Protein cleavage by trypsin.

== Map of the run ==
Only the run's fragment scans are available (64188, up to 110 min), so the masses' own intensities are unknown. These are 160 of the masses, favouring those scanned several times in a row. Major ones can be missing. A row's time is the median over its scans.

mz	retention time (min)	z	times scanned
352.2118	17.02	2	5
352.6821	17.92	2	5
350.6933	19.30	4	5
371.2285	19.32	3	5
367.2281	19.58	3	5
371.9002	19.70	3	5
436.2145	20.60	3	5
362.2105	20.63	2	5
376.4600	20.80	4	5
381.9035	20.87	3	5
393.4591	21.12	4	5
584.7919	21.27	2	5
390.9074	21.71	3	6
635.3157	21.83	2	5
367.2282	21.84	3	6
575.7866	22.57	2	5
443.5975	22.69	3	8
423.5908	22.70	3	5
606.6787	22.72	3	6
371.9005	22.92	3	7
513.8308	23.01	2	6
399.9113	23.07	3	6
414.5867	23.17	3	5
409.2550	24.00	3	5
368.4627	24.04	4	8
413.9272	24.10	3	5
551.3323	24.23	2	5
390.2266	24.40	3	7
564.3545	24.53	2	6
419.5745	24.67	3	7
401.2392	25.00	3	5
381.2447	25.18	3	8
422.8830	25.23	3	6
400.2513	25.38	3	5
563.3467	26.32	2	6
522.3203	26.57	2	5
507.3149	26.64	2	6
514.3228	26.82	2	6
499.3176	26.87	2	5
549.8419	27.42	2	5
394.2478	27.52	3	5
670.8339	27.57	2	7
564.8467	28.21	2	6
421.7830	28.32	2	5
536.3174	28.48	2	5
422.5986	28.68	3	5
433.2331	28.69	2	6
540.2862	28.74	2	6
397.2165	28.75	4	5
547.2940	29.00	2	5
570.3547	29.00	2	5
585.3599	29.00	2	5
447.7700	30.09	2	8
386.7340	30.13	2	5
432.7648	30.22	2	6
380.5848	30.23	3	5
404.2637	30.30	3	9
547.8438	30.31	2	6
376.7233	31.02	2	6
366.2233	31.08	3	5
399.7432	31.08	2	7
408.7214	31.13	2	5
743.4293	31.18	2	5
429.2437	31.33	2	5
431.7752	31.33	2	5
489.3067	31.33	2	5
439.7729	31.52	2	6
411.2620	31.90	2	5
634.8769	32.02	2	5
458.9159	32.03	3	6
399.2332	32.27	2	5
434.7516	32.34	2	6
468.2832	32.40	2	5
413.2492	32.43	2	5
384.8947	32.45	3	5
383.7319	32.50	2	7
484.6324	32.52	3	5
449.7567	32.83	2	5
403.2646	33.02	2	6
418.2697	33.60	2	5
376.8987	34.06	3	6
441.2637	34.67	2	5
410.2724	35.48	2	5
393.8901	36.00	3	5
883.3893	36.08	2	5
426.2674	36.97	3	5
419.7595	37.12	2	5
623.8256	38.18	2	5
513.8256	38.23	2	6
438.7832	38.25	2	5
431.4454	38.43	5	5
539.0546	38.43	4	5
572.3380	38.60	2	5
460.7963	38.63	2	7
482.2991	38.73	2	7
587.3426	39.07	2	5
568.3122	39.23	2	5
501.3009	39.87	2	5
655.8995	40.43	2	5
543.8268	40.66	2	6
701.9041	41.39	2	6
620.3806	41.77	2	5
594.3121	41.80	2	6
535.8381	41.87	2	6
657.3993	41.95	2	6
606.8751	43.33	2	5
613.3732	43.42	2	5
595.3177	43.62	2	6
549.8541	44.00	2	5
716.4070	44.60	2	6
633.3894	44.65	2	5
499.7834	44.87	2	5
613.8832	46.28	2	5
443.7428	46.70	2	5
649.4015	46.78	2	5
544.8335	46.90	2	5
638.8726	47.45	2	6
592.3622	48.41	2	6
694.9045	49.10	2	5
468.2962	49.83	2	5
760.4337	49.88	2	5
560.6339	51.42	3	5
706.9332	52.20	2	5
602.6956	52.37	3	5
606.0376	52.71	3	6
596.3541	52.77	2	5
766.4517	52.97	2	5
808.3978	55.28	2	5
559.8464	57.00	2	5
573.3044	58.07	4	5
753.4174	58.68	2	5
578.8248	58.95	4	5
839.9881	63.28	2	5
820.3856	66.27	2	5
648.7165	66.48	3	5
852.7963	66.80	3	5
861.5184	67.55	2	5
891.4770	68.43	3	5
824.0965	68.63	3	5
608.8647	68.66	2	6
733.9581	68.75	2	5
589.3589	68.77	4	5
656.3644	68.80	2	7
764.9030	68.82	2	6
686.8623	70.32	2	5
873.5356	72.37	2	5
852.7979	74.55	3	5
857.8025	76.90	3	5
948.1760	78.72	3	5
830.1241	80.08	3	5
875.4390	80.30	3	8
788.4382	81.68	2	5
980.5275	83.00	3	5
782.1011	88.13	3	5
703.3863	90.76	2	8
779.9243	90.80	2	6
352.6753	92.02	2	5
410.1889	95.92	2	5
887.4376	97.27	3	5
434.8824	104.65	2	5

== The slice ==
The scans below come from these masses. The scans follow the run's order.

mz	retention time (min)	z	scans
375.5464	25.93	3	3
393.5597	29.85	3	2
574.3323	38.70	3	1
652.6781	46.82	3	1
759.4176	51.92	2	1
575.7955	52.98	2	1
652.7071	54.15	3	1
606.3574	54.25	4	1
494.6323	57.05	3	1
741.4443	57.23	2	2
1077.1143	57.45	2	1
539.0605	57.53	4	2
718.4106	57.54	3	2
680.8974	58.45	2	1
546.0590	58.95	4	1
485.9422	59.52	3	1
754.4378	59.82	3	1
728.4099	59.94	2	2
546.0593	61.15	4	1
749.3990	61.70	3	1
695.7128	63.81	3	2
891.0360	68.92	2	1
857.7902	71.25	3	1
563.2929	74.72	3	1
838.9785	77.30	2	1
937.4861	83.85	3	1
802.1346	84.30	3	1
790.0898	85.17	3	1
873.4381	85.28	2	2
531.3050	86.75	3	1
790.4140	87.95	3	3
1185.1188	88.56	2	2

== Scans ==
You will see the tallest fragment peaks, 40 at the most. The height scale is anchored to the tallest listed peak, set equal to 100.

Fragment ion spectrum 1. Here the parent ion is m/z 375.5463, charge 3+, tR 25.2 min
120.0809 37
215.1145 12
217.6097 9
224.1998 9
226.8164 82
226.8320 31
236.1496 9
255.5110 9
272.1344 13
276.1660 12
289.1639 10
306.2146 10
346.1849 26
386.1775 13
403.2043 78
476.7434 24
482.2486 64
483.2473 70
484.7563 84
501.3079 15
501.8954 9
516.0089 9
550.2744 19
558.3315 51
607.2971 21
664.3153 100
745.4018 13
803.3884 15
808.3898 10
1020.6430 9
Peptide: (+304.21)-RGGFGGGGR
Posterior probability: 0.99
Assignments: y8 = 664.3153, y5 = 403.2043, b3-NH3 = 558.3315, imm(F) = 120.0809, y4 = 346.1849, y7 = 607.2971, y6 = 550.2744, b2-NH3 = 501.3079, y5-NH3 = 386.1775, y3-NH3 = 272.1344, y2-NH3 = 215.1145, y3 = 289.1639

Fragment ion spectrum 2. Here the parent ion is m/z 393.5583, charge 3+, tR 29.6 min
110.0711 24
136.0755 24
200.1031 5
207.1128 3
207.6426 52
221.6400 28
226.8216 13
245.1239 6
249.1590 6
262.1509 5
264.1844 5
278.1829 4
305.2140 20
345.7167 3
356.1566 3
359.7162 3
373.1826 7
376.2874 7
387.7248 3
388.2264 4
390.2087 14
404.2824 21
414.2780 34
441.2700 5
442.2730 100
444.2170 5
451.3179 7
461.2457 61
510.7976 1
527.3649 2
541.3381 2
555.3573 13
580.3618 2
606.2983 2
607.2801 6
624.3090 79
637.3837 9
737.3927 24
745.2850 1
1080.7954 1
Peptide: (+304.21)-HLYAQSR
Posterior probability: 0.99
Assignments: b1 = 442.2730, y5 = 624.3090, y4 = 461.2457, a1 = 414.2780, b1++ = 221.6400, imm(H) = 110.0711, imm(Y) = 136.0755, y6 = 737.3927, intact tag = 305.2140, y3 = 390.2087, b2 = 555.3573, y3-NH3 = 373.1826, y2-NH3 = 245.1239, y5-NH3 = 607.2801, y2 = 262.1509, internal-AQ = 200.1031, y4-NH3 = 444.2170, b2++ = 278.1829, b3++ = 359.7162, a2 = 527.3649, y5-H2O = 606.2983

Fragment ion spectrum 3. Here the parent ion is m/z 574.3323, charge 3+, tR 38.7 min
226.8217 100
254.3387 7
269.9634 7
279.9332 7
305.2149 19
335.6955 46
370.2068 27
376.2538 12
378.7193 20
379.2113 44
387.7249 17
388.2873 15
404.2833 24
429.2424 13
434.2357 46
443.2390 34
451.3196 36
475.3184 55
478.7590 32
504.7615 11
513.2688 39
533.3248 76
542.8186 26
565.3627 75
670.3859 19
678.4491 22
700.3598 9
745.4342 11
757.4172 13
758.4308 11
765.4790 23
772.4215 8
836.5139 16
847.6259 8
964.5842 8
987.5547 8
Peptide: (+304.21)-VEHSQASINK(+304.21)
Posterior probability: 0.99
Assignments: b2 = 533.3248, y2 = 565.3627, b5-H2O++ = 434.2357, b3++ = 335.6955, b4++ = 379.2113, b7-H2O++ = 513.2688, y1 = 451.3196, b5++ = 443.2390, b6++ = 478.7590, b4-H2O++ = 370.2068, b1 = 404.2833, y4 = 765.4790, y3 = 678.4491, b3 = 670.3859, intact tag = 305.2149, y5 = 836.5139, b4 = 757.4172

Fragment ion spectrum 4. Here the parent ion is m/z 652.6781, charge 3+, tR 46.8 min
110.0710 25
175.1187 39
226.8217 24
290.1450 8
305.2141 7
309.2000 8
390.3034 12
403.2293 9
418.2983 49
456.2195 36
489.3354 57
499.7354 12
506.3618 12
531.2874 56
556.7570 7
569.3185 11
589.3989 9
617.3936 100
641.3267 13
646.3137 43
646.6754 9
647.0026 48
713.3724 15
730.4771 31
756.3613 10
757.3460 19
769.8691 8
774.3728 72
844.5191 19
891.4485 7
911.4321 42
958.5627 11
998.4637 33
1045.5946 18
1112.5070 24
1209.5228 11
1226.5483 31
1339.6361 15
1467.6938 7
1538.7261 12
Peptide: (+304.21)-IAQLNNSHQDQLDR
Posterior probability: 0.99
Assignments: b3 = 617.3936, y6 = 774.3728, b2 = 489.3354, y4 = 531.2874, b1 = 418.2983, precursor-NH3+++ = 647.0026, y5 = 646.3137, y7 = 911.4321, y1 = 175.1187, y7++ = 456.2195, y8 = 998.4637, b4 = 730.4771, y10 = 1226.5483, imm(H) = 110.0710, y9 = 1112.5070, b5 = 844.5191, y6-NH3 = 757.3460, b7 = 1045.5946, y11 = 1339.6361, b10++ = 713.3724, y13 = 1538.7261, a1 = 390.3034, y8++ = 499.7354, b6 = 958.5627, y10-NH3 = 1209.5228, y6-H2O = 756.3613, a3 = 589.3989, precursor-H2O+++ = 646.6754, y3 = 403.2293, y2 = 290.1450, y13++ = 769.8691, y12 = 1467.6938, intact tag = 305.2141, y9++ = 556.7570

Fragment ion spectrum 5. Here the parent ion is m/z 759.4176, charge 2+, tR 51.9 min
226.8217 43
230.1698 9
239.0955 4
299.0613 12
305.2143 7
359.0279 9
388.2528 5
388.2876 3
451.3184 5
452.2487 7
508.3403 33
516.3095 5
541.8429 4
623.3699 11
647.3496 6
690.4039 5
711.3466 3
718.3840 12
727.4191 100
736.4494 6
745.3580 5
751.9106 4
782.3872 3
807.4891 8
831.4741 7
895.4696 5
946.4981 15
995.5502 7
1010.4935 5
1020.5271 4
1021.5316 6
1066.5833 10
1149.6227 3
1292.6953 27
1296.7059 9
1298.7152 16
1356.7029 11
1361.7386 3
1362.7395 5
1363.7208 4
Peptide: (+304.21)-M(+15.99)AGMAIDGK(+304.21)
Posterior probability: 0.99
Assignments: precursor-CH4SO++ = 727.4191, y2 = 508.3403, b7-CH4SO = 946.4981, b5-CH4SO = 718.3840, y3 = 623.3699, y8 = 1066.5833, y5 = 807.4891, b1 = 452.2487, intact tag = 305.2143, y7 = 995.5502, b6-CH4SO = 831.4741, y4 = 736.4494, b4-CH4SO = 647.3496, y1 = 451.3184, b7 = 1010.4935, b6 = 895.4696, b3-CH4SO = 516.3095, b4 = 711.3466, b5 = 782.3872

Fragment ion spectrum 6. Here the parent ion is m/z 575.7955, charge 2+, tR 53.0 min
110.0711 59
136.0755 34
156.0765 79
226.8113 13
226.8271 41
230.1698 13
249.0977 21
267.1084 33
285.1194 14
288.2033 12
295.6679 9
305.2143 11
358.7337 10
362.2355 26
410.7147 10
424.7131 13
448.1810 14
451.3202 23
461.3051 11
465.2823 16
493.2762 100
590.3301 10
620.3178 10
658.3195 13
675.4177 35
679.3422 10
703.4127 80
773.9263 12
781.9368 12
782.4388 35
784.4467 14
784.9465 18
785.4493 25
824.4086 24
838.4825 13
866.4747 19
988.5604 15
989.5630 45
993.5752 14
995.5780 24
Peptide: (+304.21)-GMPLYEH
Posterior probability: 0.99
Assignments: b2 = 493.2762, b4 = 703.4127, y1 = 156.0765, imm(H) = 110.0711, a4 = 675.4177, imm(Y) = 136.0755, y2-H2O = 267.1084, b1 = 362.2355, b5 = 866.4747, a2 = 465.2823, y2 = 285.1194, y3 = 448.1810, a5 = 838.4825, y5 = 658.3195, intact tag = 305.2143, b3 = 590.3301

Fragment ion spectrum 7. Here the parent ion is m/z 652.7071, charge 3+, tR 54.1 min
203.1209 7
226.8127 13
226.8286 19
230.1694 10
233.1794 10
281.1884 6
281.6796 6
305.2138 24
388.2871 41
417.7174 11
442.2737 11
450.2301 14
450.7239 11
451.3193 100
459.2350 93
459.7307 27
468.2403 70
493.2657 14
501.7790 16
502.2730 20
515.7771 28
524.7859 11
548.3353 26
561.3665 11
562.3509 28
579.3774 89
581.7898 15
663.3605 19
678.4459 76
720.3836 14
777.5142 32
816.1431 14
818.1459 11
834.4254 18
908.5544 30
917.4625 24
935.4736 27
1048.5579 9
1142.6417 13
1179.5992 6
Peptide: K(+304.21)DDGNTIMVVQK(+304.21)
Posterior probability: 0.98
Assignments: y1 = 451.3193, b6-H2O++ = 459.2350, y2 = 579.3774, y3 = 678.4459, b6++ = 468.2403, y4 = 777.5142, y5 = 908.5544, y2-NH3 = 562.3509, b7-H2O++ = 515.7771, b6 = 935.4736, b6-NH3++ = 459.7307, b2 = 548.3353, intact tag = 305.2138, b6-H2O = 917.4625, b3 = 663.3605, b5 = 834.4254, b8-NH3++ = 581.7898, b4 = 720.3836, y2-H2O = 561.3665, b5++ = 417.7174, b7++ = 524.7859, b7 = 1048.5579, b8 = 1179.5992, y2-NH3++ = 281.6796

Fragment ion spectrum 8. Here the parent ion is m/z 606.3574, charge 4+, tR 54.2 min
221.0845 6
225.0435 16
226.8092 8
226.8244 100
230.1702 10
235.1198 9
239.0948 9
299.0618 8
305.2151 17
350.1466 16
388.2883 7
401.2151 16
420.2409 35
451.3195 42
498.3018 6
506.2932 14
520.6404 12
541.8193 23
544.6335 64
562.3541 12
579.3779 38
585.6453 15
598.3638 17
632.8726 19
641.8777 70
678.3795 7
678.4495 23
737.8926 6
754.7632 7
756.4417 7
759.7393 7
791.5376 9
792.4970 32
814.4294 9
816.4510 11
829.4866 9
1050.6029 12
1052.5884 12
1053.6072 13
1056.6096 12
Peptide: (+304.21)-K(+304.21)EESLSPHDIVQK(+304.21)
Posterior probability: 0.99
Assignments: b6++ = 641.8777, b9+++ = 544.6335, y1 = 451.3195, y2 = 579.3779, b4++ = 541.8193, y3 = 678.4495, b6-H2O++ = 632.8726, intact tag = 305.2151, b5++ = 598.3638, internal-PHD = 350.1466, b8+++ = 506.2932, y2-NH3 = 562.3541, b9++ = 816.4510, internal-PH = 235.1198, y4 = 791.5376, b3++ = 498.3018

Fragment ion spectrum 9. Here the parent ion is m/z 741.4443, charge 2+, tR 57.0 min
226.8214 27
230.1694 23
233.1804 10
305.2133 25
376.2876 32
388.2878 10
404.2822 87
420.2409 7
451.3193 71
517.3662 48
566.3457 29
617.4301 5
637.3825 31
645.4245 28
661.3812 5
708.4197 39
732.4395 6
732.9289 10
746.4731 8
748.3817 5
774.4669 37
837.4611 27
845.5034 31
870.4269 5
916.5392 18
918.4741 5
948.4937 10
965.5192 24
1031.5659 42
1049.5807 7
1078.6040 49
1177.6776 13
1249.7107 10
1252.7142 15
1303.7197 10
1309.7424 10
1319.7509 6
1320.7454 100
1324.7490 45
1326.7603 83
Peptide: (+304.21)-VLQEAADK(+304.21)
Posterior probability: 0.99
Assignments: b1 = 404.2822, y1 = 451.3193, y7 = 1078.6040, b2 = 517.3662, b7 = 1031.5659, y4 = 708.4197, b4 = 774.4669, a1 = 376.2876, b5 = 845.5034, y3 = 637.3825, y2 = 566.3457, b3 = 645.4245, y5 = 837.4611, intact tag = 305.2133, y6 = 965.5192, b6 = 916.5392, y6-NH3 = 948.4937, precursor-NH3++ = 732.9289, a4 = 746.4731, precursor-H2O++ = 732.4395, a3 = 617.4301

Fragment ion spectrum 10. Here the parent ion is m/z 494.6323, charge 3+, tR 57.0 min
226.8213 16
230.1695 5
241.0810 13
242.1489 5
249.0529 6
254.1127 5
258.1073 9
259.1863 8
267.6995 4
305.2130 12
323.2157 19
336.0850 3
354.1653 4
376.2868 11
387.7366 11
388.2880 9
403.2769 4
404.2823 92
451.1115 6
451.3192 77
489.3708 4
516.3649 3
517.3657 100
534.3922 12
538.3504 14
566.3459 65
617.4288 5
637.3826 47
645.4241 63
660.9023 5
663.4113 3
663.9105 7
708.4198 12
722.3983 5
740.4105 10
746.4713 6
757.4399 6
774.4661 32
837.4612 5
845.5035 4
Same neutral mass as scan 9, in a different charge state and at about the same time. Shared peaks include that scan's b3, b4, b5, y1, y2, y3, y4 and y5.
Peptide: (+304.21)-VLQEAADK(+304.21)
Posterior probability: 0.99
Assignments: b2 = 517.3657, b1 = 404.2823, y1 = 451.3192, y2 = 566.3459, b3 = 645.4241, y3 = 637.3826, b4 = 774.4661, y4 = 708.4198, intact tag = 305.2130, a1 = 376.2868, internal-QE = 258.1073, a4 = 746.4713, b4-NH3 = 757.4399, y5 = 837.4612, a3 = 617.4288, internal-LQ = 242.1489, a2 = 489.3708, b5 = 845.5035

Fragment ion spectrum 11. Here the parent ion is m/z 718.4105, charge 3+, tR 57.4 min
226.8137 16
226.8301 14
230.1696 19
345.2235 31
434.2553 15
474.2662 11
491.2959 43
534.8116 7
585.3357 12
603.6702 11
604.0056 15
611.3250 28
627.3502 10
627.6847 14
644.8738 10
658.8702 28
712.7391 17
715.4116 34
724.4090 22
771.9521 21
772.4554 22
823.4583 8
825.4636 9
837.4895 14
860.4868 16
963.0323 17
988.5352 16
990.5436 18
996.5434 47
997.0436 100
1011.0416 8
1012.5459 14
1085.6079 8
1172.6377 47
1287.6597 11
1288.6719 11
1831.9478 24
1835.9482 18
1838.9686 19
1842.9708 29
Peptide: (+304.21)-EK(+304.21)DSTFIIHEAVR
Posterior probability: 0.99
Assignments: y10 = 1172.6377, b3++ = 491.2959, b7++ = 715.4116, y3 = 345.2235, y5 = 611.3250, b6++ = 658.8702, b8++ iso1 = 772.4554, y6 = 724.4090, b8++ = 771.9521, precursor-NH3+++ = 712.7391, y12++ = 860.4868, b1 = 434.2553, y7 = 837.4895, b5++ = 585.3357, y11 iso1 = 1288.6719, y4 = 474.2662, y11 = 1287.6597, y9 = 1085.6079, b4++ = 534.8116

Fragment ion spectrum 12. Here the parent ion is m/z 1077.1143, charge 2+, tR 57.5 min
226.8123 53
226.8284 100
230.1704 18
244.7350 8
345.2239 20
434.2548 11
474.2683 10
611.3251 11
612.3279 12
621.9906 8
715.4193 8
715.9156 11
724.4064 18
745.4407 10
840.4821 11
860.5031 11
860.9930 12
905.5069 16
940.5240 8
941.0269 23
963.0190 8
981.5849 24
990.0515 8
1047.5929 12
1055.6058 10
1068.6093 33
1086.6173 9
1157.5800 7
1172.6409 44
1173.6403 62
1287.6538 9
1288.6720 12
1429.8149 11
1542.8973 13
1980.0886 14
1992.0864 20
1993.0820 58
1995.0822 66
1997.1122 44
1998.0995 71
Same neutral mass as scan 11, in a different charge state and at about the same time. Recurring here: that scan's b1, b7++, y3, y4, y5, y6, y10 and y11.
Peptide: (+304.21)-EK(+304.21)DSTFIIHEAVR
Posterior probability: 0.99
Assignments: y10 iso1 = 1173.6403, y10 = 1172.6409, b4 = 1068.6093, b3 = 981.5849, y3 = 345.2239, y6 = 724.4064, b8 = 1542.8973, b7++ iso1 = 715.9156, b9++ = 840.4821, y5 = 611.3251, b1 = 434.2548, b7 = 1429.8149, y4 = 474.2683, y11 = 1287.6538, b7++ = 715.4193, b12++ = 990.0515, b11++ = 940.5240

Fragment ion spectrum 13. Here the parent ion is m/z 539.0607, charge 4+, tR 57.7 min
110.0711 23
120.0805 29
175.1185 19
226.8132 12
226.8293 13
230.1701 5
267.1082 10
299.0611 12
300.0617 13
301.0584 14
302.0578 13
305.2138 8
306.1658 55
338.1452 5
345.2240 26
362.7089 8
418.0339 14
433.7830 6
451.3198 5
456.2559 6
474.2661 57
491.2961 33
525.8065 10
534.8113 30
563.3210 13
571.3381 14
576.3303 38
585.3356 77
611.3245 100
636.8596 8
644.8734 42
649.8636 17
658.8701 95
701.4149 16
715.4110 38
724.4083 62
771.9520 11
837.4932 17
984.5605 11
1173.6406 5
The same neutral mass as scan 12, in a different charge state and at about the same time. Shared peaks include that scan's b7++, y3, y4, y5 and y6.
Peptide: (+304.21)-EK(+304.21)DSTFIIHEAVR
Posterior probability: 0.99
Assignments: y5 = 611.3245, b6++ = 658.8701, b5++ = 585.3356, y6 = 724.4083, y4 = 474.2661, y5++ = 306.1658, b7++ = 715.4110, b5-H2O++ = 576.3303, b3++ = 491.2961, b4++ = 534.8113, imm(F) = 120.0805, y3 = 345.2240, imm(H) = 110.0711, y1 = 175.1185, b6-H2O++ = 649.8636, y7 = 837.4932, b8++ = 771.9520, y8 = 984.5605, internal-HE = 267.1082, b4-H2O++ = 525.8065, y6++ = 362.7089, intact tag = 305.2138, b2++ = 433.7830, y4-H2O = 456.2559, internal-HEA = 338.1452

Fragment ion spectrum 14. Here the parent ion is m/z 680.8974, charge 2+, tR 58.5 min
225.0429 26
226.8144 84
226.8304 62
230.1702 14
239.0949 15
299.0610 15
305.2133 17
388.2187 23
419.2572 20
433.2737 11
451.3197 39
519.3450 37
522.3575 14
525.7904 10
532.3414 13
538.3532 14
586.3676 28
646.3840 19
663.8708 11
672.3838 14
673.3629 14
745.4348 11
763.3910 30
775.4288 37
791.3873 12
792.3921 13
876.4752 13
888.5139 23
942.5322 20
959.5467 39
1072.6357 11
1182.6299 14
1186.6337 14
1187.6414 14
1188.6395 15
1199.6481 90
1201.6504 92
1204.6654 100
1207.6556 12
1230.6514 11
Peptide: (+304.21)-NLNELAINR
Posterior probability: 0.99
Assignments: b6 = 959.5467, b4 = 775.4288, y5 = 586.3676, b5 = 888.5139, y8 = 942.5322, b1 = 419.2572, b3 = 646.3840, intact tag = 305.2133, precursor-NH3++ = 672.3838, b2 = 532.3414, b7 = 1072.6357

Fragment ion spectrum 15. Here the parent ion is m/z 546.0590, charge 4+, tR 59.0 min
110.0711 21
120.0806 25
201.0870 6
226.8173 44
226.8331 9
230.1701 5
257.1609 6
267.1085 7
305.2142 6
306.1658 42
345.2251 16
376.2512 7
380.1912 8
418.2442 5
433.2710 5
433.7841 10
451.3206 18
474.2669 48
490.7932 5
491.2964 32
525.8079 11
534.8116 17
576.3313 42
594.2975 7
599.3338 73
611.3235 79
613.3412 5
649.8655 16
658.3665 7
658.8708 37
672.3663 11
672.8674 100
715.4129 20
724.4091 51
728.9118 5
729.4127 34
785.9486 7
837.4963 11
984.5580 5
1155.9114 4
Relative to scan 12, this peptide measures about 27.99 Da heavier. The peaks in common include that scan's y3, y4, y5 and y6. Shifted by that mass, divided by the ion's charge: that scan's b7++ to 729.4127.
Peptide: (+304.21)-EK(+304.21)DST(+27.99)FIIHEAVR
Posterior probability: 0.80
Other contenders: (+304.21)-EK(+304.21)DS(+27.99)TFIIHEAVR [0.10]
Assignments (first sequence): b6++ = 672.8674, y5 = 611.3235, b5++ = 599.3338, y6 = 724.4091, y4 = 474.2669, y5++ = 306.1658, b7++ = 729.4127, b3++ = 491.2964, imm(F) = 120.0806, imm(H) = 110.0711, b4++ = 534.8116, y3 = 345.2251, b4-H2O++ = 525.8079, y7 = 837.4963, b2++ = 433.7841, internal-IHE = 380.1912, b8++ = 785.9486, y5-NH3 = 594.2975, internal-HE = 267.1085, intact tag = 305.2142, internal-EA = 201.0870, y2-NH3 = 257.1609, y8 = 984.5580

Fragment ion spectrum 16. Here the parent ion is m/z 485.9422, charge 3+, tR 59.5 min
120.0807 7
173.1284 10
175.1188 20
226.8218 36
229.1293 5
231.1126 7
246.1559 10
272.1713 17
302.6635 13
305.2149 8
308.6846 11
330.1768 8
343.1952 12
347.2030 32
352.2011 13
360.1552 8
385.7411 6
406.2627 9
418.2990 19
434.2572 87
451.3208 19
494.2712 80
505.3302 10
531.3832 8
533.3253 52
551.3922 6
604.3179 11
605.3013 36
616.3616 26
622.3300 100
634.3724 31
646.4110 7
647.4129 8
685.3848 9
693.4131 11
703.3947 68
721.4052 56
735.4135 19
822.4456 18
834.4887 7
Peptide: (+304.21)-EVTSIQFTAR
Posterior probability: 0.99
Assignments: y5 = 622.3300, b1 = 434.2572, y4 = 494.2712, b4-H2O = 703.3947, b4 = 721.4052, b2 = 533.3253, y5-NH3 = 605.3013, y3 = 347.2030, b3 = 634.3724, b3-H2O = 616.3616, y1 = 175.1188, y6 = 735.4135, y7 = 822.4456, y5-H2O++ = 302.6635, a4 = 693.4131, y5-H2O = 604.3179, y2 = 246.1559, a2 = 505.3302, a1 = 406.2627, y3-NH3 = 330.1768, intact tag = 305.2149, imm(F) = 120.0807, b5 = 834.4887, y2-NH3 = 229.1293

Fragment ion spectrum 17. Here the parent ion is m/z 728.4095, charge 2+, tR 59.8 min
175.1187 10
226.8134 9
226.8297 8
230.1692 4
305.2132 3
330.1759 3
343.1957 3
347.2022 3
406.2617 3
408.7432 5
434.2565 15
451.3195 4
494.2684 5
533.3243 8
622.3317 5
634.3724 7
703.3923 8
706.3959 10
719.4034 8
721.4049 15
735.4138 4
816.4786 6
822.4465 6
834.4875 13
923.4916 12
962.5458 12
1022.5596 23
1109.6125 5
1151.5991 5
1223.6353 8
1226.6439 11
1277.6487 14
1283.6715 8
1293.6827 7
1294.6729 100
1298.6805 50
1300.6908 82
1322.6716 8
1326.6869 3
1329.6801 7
Same neutral mass as scan 16, in a different charge state and at about the same time. The peaks in common include scan 16's b4, b5, y1, y3, y4, y5, y6 and y7.
Peptide: (+304.21)-EVTSIQFTAR
Posterior probability: 0.99
Assignments: y9 = 1022.5596, b1 = 434.2565, b4 = 721.4049, b5 = 834.4875, y8 = 923.4916, b6 = 962.5458, y1 = 175.1187, b4-H2O = 703.3923, precursor-H2O++ = 719.4034, b2 = 533.3243, b3 = 634.3724, b5-H2O = 816.4786, y7 = 822.4465, y5 = 622.3317, y4 = 494.2684, b7 = 1109.6125, y6 = 735.4138, a1 = 406.2617, intact tag = 305.2132, y3 = 347.2022, y3-NH3 = 330.1759

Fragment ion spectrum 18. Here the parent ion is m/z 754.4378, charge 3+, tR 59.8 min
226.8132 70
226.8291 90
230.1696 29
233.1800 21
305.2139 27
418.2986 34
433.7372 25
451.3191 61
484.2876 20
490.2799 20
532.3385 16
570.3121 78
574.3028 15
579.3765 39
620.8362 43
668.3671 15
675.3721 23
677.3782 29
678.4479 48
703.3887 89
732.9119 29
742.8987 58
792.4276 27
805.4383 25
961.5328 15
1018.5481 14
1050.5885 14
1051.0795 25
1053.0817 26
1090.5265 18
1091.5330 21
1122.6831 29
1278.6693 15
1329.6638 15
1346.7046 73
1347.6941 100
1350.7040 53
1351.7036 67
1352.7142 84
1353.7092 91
Compared with scan 7, the neutral mass is about 305.19 Da heavier. Shared peaks include scan 7's y1, y2 and y3. Shifted by that mass, divided by the ion's charge: that scan's b5++ to 570.3121, b6++ to 620.8362, b7++ to 677.3782.
Peptide: (+304.21)-K(+304.21)DDGN(+0.98)TIMVVQK(+304.21)
Posterior probability: 0.98
Assignments: b5++ = 570.3121, y1 = 451.3191, b8++ = 742.8987, y3 = 678.4479, b6++ = 620.8362, y2 = 579.3765, b7++ = 677.3782, y7 = 1122.6831, b9++ = 792.4276, intact tag = 305.2139, b3++ = 484.2876, b7-H2O++ = 668.3671

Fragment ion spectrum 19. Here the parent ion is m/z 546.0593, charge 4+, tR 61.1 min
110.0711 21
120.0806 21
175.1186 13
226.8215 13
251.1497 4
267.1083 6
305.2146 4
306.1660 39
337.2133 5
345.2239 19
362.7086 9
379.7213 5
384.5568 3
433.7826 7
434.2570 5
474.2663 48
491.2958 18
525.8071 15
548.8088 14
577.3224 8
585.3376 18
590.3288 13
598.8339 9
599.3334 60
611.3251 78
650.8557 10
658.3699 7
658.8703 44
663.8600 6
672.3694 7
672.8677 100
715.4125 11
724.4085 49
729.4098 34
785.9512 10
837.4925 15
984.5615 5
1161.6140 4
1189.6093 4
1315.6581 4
Compared with scan 12, the neutral mass is about 27.99 Da heavier. Recurring here: scan 12's b1, y3, y4, y5 and y6. Moved by the same mass, divided by the ion's charge: that scan's b7++ to 729.4098, y11 to 1315.6581.
Peptide: (+304.21)-EK(+304.21)DS(+27.99)TFIIHEAVR
Posterior probability: 0.85
Other contenders: (+304.21)-EK(+304.21)DST(+27.99)FIIHEAVR [0.05]
Assignments (first sequence): b6++ = 672.8677, y5 = 611.3251, b5++ = 599.3334, y6 = 724.4085, y4 = 474.2663, y5++ = 306.1660, b7++ = 729.4098, imm(H) = 110.0711, imm(F) = 120.0806, y3 = 345.2239, b3++ = 491.2958, y7 = 837.4925, b4++ = 548.8088, y1 = 175.1186, b5-H2O++ = 590.3288, b8++ = 785.9512, y6++ = 362.7086, b2++ = 433.7826, internal-HE = 267.1083, b6-H2O++ = 663.8600, y8 = 984.5615, b1 = 434.2570, internal-IH = 251.1497, y11 = 1315.6581, intact tag = 305.2146

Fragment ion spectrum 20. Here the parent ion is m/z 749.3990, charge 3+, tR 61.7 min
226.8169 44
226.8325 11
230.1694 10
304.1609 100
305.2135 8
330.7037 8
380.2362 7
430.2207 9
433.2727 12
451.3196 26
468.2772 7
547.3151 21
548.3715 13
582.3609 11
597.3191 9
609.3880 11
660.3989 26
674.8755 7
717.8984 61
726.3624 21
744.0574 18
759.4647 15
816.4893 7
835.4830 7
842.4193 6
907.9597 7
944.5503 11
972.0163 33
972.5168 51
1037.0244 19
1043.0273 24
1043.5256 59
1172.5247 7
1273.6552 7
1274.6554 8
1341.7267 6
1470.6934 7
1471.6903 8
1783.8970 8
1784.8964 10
Peptide: (+304.21)-QNLVGQLNSEIGNRDER
Posterior probability: 0.99
Assignments: y2 = 304.1609, b15++ iso1 = 972.5168, b15++ = 972.0163, b3 = 660.3989, b2 = 547.3151, b4 = 759.4647, b1 = 433.2727, b6 = 944.5503, y7++ = 430.2207, intact tag = 305.2135, y13-NH3 iso1 = 1471.6903, y10-NH3 = 1172.5247, b5 = 816.4893, y13-NH3 = 1470.6934

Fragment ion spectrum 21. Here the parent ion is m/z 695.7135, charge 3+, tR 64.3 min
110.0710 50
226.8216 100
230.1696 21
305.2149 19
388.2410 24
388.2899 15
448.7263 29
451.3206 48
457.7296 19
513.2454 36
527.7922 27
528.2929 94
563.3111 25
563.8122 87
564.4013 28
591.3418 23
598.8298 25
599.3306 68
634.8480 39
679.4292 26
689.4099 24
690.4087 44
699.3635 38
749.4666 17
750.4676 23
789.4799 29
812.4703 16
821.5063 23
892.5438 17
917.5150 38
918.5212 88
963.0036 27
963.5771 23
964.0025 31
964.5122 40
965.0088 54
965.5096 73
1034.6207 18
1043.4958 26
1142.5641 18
Peptide: (+304.21)-SSGYNTEVILLTDGRR
Posterior probability: 0.90
Assignments: b4 = 699.3635, b7 = 1043.4958, y3 = 388.2410, intact tag = 305.2149, b8 = 1142.5641, y7-H2O = 812.4703

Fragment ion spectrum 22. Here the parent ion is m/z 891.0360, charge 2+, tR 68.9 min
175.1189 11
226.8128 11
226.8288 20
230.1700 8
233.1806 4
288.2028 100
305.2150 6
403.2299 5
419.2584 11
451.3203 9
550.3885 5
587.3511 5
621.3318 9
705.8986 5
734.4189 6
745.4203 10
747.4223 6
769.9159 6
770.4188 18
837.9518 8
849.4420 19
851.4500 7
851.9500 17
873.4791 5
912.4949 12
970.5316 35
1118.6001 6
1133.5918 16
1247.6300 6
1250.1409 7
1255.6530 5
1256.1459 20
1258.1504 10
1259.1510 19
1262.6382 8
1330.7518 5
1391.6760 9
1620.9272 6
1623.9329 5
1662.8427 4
Peptide: (+304.21)-VEGNVSEVLVK(+304.21)
Posterior probability: 0.90
Assignments: y1 = 451.3203, intact tag = 305.2150, b8 = 1118.6001, b6-NH3 = 873.4791, b10 = 1330.7518, y8-H2O++ = 587.3511, y2 = 550.3885

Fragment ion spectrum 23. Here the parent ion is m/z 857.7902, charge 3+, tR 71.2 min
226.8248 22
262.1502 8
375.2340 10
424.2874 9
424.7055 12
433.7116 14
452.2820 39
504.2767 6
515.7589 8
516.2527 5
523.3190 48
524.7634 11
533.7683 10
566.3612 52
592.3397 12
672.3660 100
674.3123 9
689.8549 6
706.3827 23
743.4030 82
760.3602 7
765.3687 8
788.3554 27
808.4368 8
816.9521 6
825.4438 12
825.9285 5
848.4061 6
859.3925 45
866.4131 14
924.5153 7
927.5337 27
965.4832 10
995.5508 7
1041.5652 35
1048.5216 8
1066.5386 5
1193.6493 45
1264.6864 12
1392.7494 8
Peptide: (+304.21)-DSGSNTVTLQAPTAVSTSYVLR
Posterior probability: 0.90
Assignments: y11 = 1193.6493, b6 = 866.4131, y7 = 825.4438, y12 = 1264.6864, b7 = 965.4832, b5 = 765.3687, y13 = 1392.7494, b8-H2O = 1048.5216, y8 = 924.5153, y9 = 995.5508, b6-H2O = 848.4061, b8 = 1066.5386

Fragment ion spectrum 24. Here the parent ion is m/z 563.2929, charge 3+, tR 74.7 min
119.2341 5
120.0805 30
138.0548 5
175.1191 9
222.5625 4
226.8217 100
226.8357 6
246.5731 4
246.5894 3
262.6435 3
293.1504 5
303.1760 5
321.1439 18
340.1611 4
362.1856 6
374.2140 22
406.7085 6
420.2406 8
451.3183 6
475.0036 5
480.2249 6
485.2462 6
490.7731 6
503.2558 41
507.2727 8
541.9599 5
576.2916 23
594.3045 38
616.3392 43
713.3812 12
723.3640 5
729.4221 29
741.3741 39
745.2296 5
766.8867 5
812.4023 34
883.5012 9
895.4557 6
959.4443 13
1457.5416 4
Peptide: (+304.21)-DSSFAM(+15.99)LLEAQR
Posterior probability: 0.99
Assignments: y5 = 616.3392, y4 = 503.2558, b4 = 741.3741, b3 = 594.3045, b5 = 812.4023, imm(F) = 120.0805, y6 = 729.4221, b3-H2O = 576.2916, y3 = 374.2140, b6 = 959.4443, a4 = 713.3812, y8-CH4SO = 883.5012, y1 = 175.1191, b1 = 420.2406, b2 = 507.2727, y4-H2O = 485.2462, b4-H2O = 723.3640, precursor-CH4SO+++ = 541.9599, y2 = 303.1760

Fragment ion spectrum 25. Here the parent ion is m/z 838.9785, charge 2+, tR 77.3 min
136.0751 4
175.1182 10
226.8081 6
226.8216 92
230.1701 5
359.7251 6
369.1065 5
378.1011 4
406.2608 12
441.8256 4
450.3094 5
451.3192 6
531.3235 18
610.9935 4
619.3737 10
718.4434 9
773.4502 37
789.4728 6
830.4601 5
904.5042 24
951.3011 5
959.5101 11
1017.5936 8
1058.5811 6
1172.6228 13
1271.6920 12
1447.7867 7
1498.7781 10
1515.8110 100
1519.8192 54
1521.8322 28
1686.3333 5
Peptide: (+304.21)-TVNVADIESVVAR
Posterior probability: 0.99
Assignments: y7 = 773.4502, b6 = 904.5042, y5 = 531.3235, y11 = 1172.6228, y12 = 1271.6920, b1 = 406.2608, y9 = 959.5101, y1 = 175.1182, b3 = 619.3737, b4 = 718.4434, b7 = 1017.5936, b5 = 789.4728, y10 = 1058.5811, precursor-NH3++ = 830.4601

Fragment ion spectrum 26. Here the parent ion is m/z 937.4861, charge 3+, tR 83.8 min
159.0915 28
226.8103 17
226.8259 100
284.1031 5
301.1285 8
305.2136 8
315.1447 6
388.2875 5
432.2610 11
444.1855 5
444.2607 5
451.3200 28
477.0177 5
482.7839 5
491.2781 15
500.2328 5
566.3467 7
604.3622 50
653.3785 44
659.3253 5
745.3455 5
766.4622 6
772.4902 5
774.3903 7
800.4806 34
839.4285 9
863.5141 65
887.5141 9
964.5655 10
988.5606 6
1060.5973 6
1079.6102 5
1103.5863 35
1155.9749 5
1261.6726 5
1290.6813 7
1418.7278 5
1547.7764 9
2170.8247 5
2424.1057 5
Peptide: (+304.21)-GELPVSTDWQEWNTPISDK(+304.21)
Posterior probability: 0.99
Assignments: y5 = 863.5141, b3 = 604.3622, y3 = 653.3785, b8 = 1103.5863, b5 = 800.4806, imm(W) = 159.0915, y1 = 451.3200, b2 = 491.2781, y5++ = 432.2610, y6 = 964.5655, b6 = 887.5141, internal-WN = 301.1285, intact tag = 305.2136, y2 = 566.3467, y4 = 766.4622, b7 = 988.5606, y7-H2O = 1060.5973, internal-WQ = 315.1447, a5 = 772.4902, internal-WQE = 444.1855, internal-PVSTD = 500.2328, y6++ = 482.7839

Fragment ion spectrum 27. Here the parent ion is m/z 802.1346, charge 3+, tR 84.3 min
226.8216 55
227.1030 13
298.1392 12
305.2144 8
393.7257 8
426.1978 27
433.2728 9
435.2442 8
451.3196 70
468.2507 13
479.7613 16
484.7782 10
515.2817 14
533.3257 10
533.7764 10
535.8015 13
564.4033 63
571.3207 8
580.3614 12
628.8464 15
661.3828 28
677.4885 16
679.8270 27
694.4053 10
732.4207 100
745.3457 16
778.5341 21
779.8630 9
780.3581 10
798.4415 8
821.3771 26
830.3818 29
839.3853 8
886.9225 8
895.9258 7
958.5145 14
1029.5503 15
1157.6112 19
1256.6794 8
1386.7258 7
Peptide: (+304.21)-LDQAPEAQVELQTLIK(+304.21)
Posterior probability: 0.99
Assignments: b4 = 732.4207, y1 = 451.3196, y2 = 564.4033, b3 = 661.3828, internal-QAPE = 426.1978, y4 = 778.5341, b8 = 1157.6112, y3 = 677.4885, b7 = 1029.5503, b6 = 958.5145, internal-PE = 227.1030, internal-APE = 298.1392, b2 = 533.3257, intact tag = 305.2144, b9 = 1256.6794

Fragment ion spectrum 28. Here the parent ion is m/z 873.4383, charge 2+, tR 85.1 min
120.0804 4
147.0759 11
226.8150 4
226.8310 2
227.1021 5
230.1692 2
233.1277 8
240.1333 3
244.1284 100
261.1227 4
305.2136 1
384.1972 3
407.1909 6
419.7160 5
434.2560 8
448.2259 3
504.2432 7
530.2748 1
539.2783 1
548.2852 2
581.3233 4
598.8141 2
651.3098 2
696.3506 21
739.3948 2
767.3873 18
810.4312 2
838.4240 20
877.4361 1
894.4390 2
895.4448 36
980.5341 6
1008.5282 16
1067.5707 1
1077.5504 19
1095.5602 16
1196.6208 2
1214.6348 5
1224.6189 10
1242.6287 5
Peptide: (+304.21)-EFDAAGISFPYPQ
Posterior probability: 0.99
Assignments: y2 = 244.1284, b6 = 895.4448, b3 = 696.3506, b5 = 838.4240, b8-H2O = 1077.5504, b4 = 767.3873, b8 = 1095.5602, b7 = 1008.5282, y1 = 147.0759, b9-H2O = 1224.6189, b1 = 434.2560, internal-PY-CO = 233.1277, y4 = 504.2432, a7 = 980.5341, y3 = 407.1909, b9 = 1242.6287, y2-NH3 = 227.1021, a9 = 1214.6348, b2 = 581.3233, internal-PY = 261.1227, imm(F) = 120.0804, a5 = 810.4312, y5 = 651.3098, a4 = 739.3948, intact tag = 305.2136, b6-H2O = 877.4361, a8 = 1067.5707

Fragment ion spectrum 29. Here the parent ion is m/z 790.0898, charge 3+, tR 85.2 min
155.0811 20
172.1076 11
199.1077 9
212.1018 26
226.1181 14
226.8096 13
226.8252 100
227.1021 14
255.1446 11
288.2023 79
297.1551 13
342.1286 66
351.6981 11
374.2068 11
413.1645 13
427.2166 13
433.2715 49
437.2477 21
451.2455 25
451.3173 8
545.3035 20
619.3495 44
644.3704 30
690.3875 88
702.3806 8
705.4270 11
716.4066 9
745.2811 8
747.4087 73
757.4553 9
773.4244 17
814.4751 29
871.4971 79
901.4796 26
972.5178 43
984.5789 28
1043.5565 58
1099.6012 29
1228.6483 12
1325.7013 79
Peptide: (+304.21)-QWAGPGAAPEDIGGIVAADLR
Posterior probability: 0.99
Assignments: b3 = 690.3875, y2 = 288.2023, y13 = 1325.7013, y9 = 871.4971, b4 = 747.4087, internal-PED = 342.1286, b8 = 1043.5565, b1 = 433.2715, b2 = 619.3495, b7 = 972.5178, y6 = 644.3704, y8 = 814.4751, y11 = 1099.6012, y10 = 984.5789, internal-GPG = 212.1018, b6 = 901.4796, y5 = 545.3035, internal-GP = 155.0811, internal-AGP = 226.1181, internal-PE = 227.1021, internal-APED = 413.1645, internal-PGAA = 297.1551, y12 = 1228.6483, internal-PE-CO = 199.1077, y7 = 757.4553

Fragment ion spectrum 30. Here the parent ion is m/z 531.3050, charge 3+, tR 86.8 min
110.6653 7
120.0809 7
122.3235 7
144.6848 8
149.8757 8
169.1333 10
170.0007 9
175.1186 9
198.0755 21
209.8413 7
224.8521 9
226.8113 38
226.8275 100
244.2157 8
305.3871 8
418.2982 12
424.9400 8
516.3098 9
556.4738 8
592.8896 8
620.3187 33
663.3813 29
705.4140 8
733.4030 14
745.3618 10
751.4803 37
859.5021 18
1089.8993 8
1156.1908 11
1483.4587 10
Peptide: (+304.21)-DAEIPVFLLDR
Posterior probability: 0.99
Assignments: b3 = 620.3187, y5 = 663.3813, y7 = 859.5021, b4 = 733.4030, y1 = 175.1186, y4 = 516.3098, imm(F) = 120.0809

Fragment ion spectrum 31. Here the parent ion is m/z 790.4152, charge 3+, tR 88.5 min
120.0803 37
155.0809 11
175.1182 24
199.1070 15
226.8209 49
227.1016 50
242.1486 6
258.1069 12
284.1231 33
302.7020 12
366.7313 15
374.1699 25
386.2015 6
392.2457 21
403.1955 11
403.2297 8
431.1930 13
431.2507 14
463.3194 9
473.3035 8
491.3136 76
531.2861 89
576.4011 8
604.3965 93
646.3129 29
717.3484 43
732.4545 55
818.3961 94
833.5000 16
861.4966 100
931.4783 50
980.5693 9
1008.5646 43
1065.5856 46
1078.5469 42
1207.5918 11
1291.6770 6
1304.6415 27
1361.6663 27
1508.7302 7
Peptide: (+304.21)-SVIQEFGPEFLTADGALDR
Posterior probability: 0.99
Assignments: b5 = 861.4966, y8 = 818.3961, b3 = 604.3965, y5 = 531.2861, b2 = 491.3136, b4 = 732.4545, internal-PE = 227.1016, y9 = 931.4783, b7 = 1065.5856, y7 = 717.3484, b6 = 1008.5646, y10 = 1078.5469, imm(F) = 120.0803, internal-GPE = 284.1231, y6 = 646.3129, y12 = 1304.6415, y13 = 1361.6663, internal-PEF = 374.1699, y1 = 175.1182, b1 = 392.2457, a5 = 833.5000, internal-PE-CO = 199.1070, internal-EFGP = 431.1930, internal-QE = 258.1069, internal-GP = 155.0809, y11 = 1207.5918, a6 = 980.5693, a2 = 463.3194, b2-H2O = 473.3035, y3 = 403.2297, a3 = 576.4011, y14 = 1508.7302, y3-NH3 = 386.2015, internal-IQ = 242.1486, b9 = 1291.6770

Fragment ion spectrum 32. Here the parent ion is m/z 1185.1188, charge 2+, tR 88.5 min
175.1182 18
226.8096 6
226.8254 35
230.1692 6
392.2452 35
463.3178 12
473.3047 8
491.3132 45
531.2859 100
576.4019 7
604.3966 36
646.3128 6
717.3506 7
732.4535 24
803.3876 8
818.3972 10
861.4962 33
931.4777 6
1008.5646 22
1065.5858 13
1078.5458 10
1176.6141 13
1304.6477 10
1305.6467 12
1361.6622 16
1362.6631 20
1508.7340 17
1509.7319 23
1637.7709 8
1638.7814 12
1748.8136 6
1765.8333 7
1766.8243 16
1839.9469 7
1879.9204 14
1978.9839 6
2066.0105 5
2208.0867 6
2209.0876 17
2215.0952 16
The same neutral mass as scan 31, in a different charge state and at about the same time. The peaks in common include scan 31's y6, y7, y8, y9, y10, y12, y13 and y14.
Peptide: (+304.21)-SVIQEFGPEFLTADGALDR
Posterior probability: 0.99
Assignments: y5 = 531.2859, b2 = 491.3132, b3 = 604.3966, b1 = 392.2452, b5 = 861.4962, b4 = 732.4535, y14 iso1 = 1509.7319, b6 = 1008.5646, y13 iso1 = 1362.6631, y1 = 175.1182, y14 = 1508.7340, y13 = 1361.6622, b7 = 1065.5858, a2 = 463.3178, y15 iso1 = 1638.7814, y12 iso1 = 1305.6467, y8 = 818.3972, y10 = 1078.5458, y12 = 1304.6477, b2-H2O = 473.3047, y15 = 1637.7709, y16 = 1765.8333, a3 = 576.4019, y7 = 717.3506, y16-NH3 = 1748.8136, y6 = 646.3128, y9 = 931.4777

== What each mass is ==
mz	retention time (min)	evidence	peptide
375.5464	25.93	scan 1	(+304.21)-RGGFGGGGR
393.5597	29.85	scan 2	(+304.21)-HLYAQSR
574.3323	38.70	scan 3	(+304.21)-VEHSQASINK(+304.21)
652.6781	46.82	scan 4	(+304.21)-IAQLNNSHQDQLDR
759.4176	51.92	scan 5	(+304.21)-M(+15.99)AGMAIDGK(+304.21)
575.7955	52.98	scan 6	(+304.21)-GMPLYEH
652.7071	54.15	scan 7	K(+304.21)DDGNTIMVVQK(+304.21)
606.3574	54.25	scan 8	(+304.21)-K(+304.21)EESLSPHDIVQK(+304.21)
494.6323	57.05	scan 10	(+304.21)-VLQEAADK(+304.21)
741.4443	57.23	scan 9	(+304.21)-VLQEAADK(+304.21)
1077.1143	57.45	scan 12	(+304.21)-EK(+304.21)DSTFIIHEAVR
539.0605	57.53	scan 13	(+304.21)-EK(+304.21)DSTFIIHEAVR
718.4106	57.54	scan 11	(+304.21)-EK(+304.21)DSTFIIHEAVR
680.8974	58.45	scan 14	(+304.21)-NLNELAINR
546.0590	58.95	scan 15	(+304.21)-EK(+304.21)DST(+27.99)FIIHEAVR (site uncertain)
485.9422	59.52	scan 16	(+304.21)-EVTSIQFTAR
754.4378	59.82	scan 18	(+304.21)-K(+304.21)DDGN(+0.98)TIMVVQK(+304.21)
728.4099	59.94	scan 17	(+304.21)-EVTSIQFTAR
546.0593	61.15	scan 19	(+304.21)-EK(+304.21)DS(+27.99)TFIIHEAVR (site uncertain)
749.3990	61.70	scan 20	(+304.21)-QNLVGQLNSEIGNRDER
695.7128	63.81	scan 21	(+304.21)-SSGYNTEVILLTDGRR
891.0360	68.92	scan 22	(+304.21)-VEGNVSEVLVK(+304.21)
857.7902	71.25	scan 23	(+304.21)-DSGSNTVTLQAPTAVSTSYVLR
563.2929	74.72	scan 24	(+304.21)-DSSFAM(+15.99)LLEAQR
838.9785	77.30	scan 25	(+304.21)-TVNVADIESVVAR
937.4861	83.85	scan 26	(+304.21)-GELPVSTDWQEWNTPISDK(+304.21)
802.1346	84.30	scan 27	(+304.21)-LDQAPEAQVELQTLIK(+304.21)
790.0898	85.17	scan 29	(+304.21)-QWAGPGAAPEDIGGIVAADLR
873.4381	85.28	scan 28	(+304.21)-EFDAAGISFPYPQ
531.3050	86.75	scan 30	(+304.21)-DAEIPVFLLDR
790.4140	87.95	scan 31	(+304.21)-SVIQEFGPEFLTADGALDR
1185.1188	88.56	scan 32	(+304.21)-SVIQEFGPEFLTADGALDR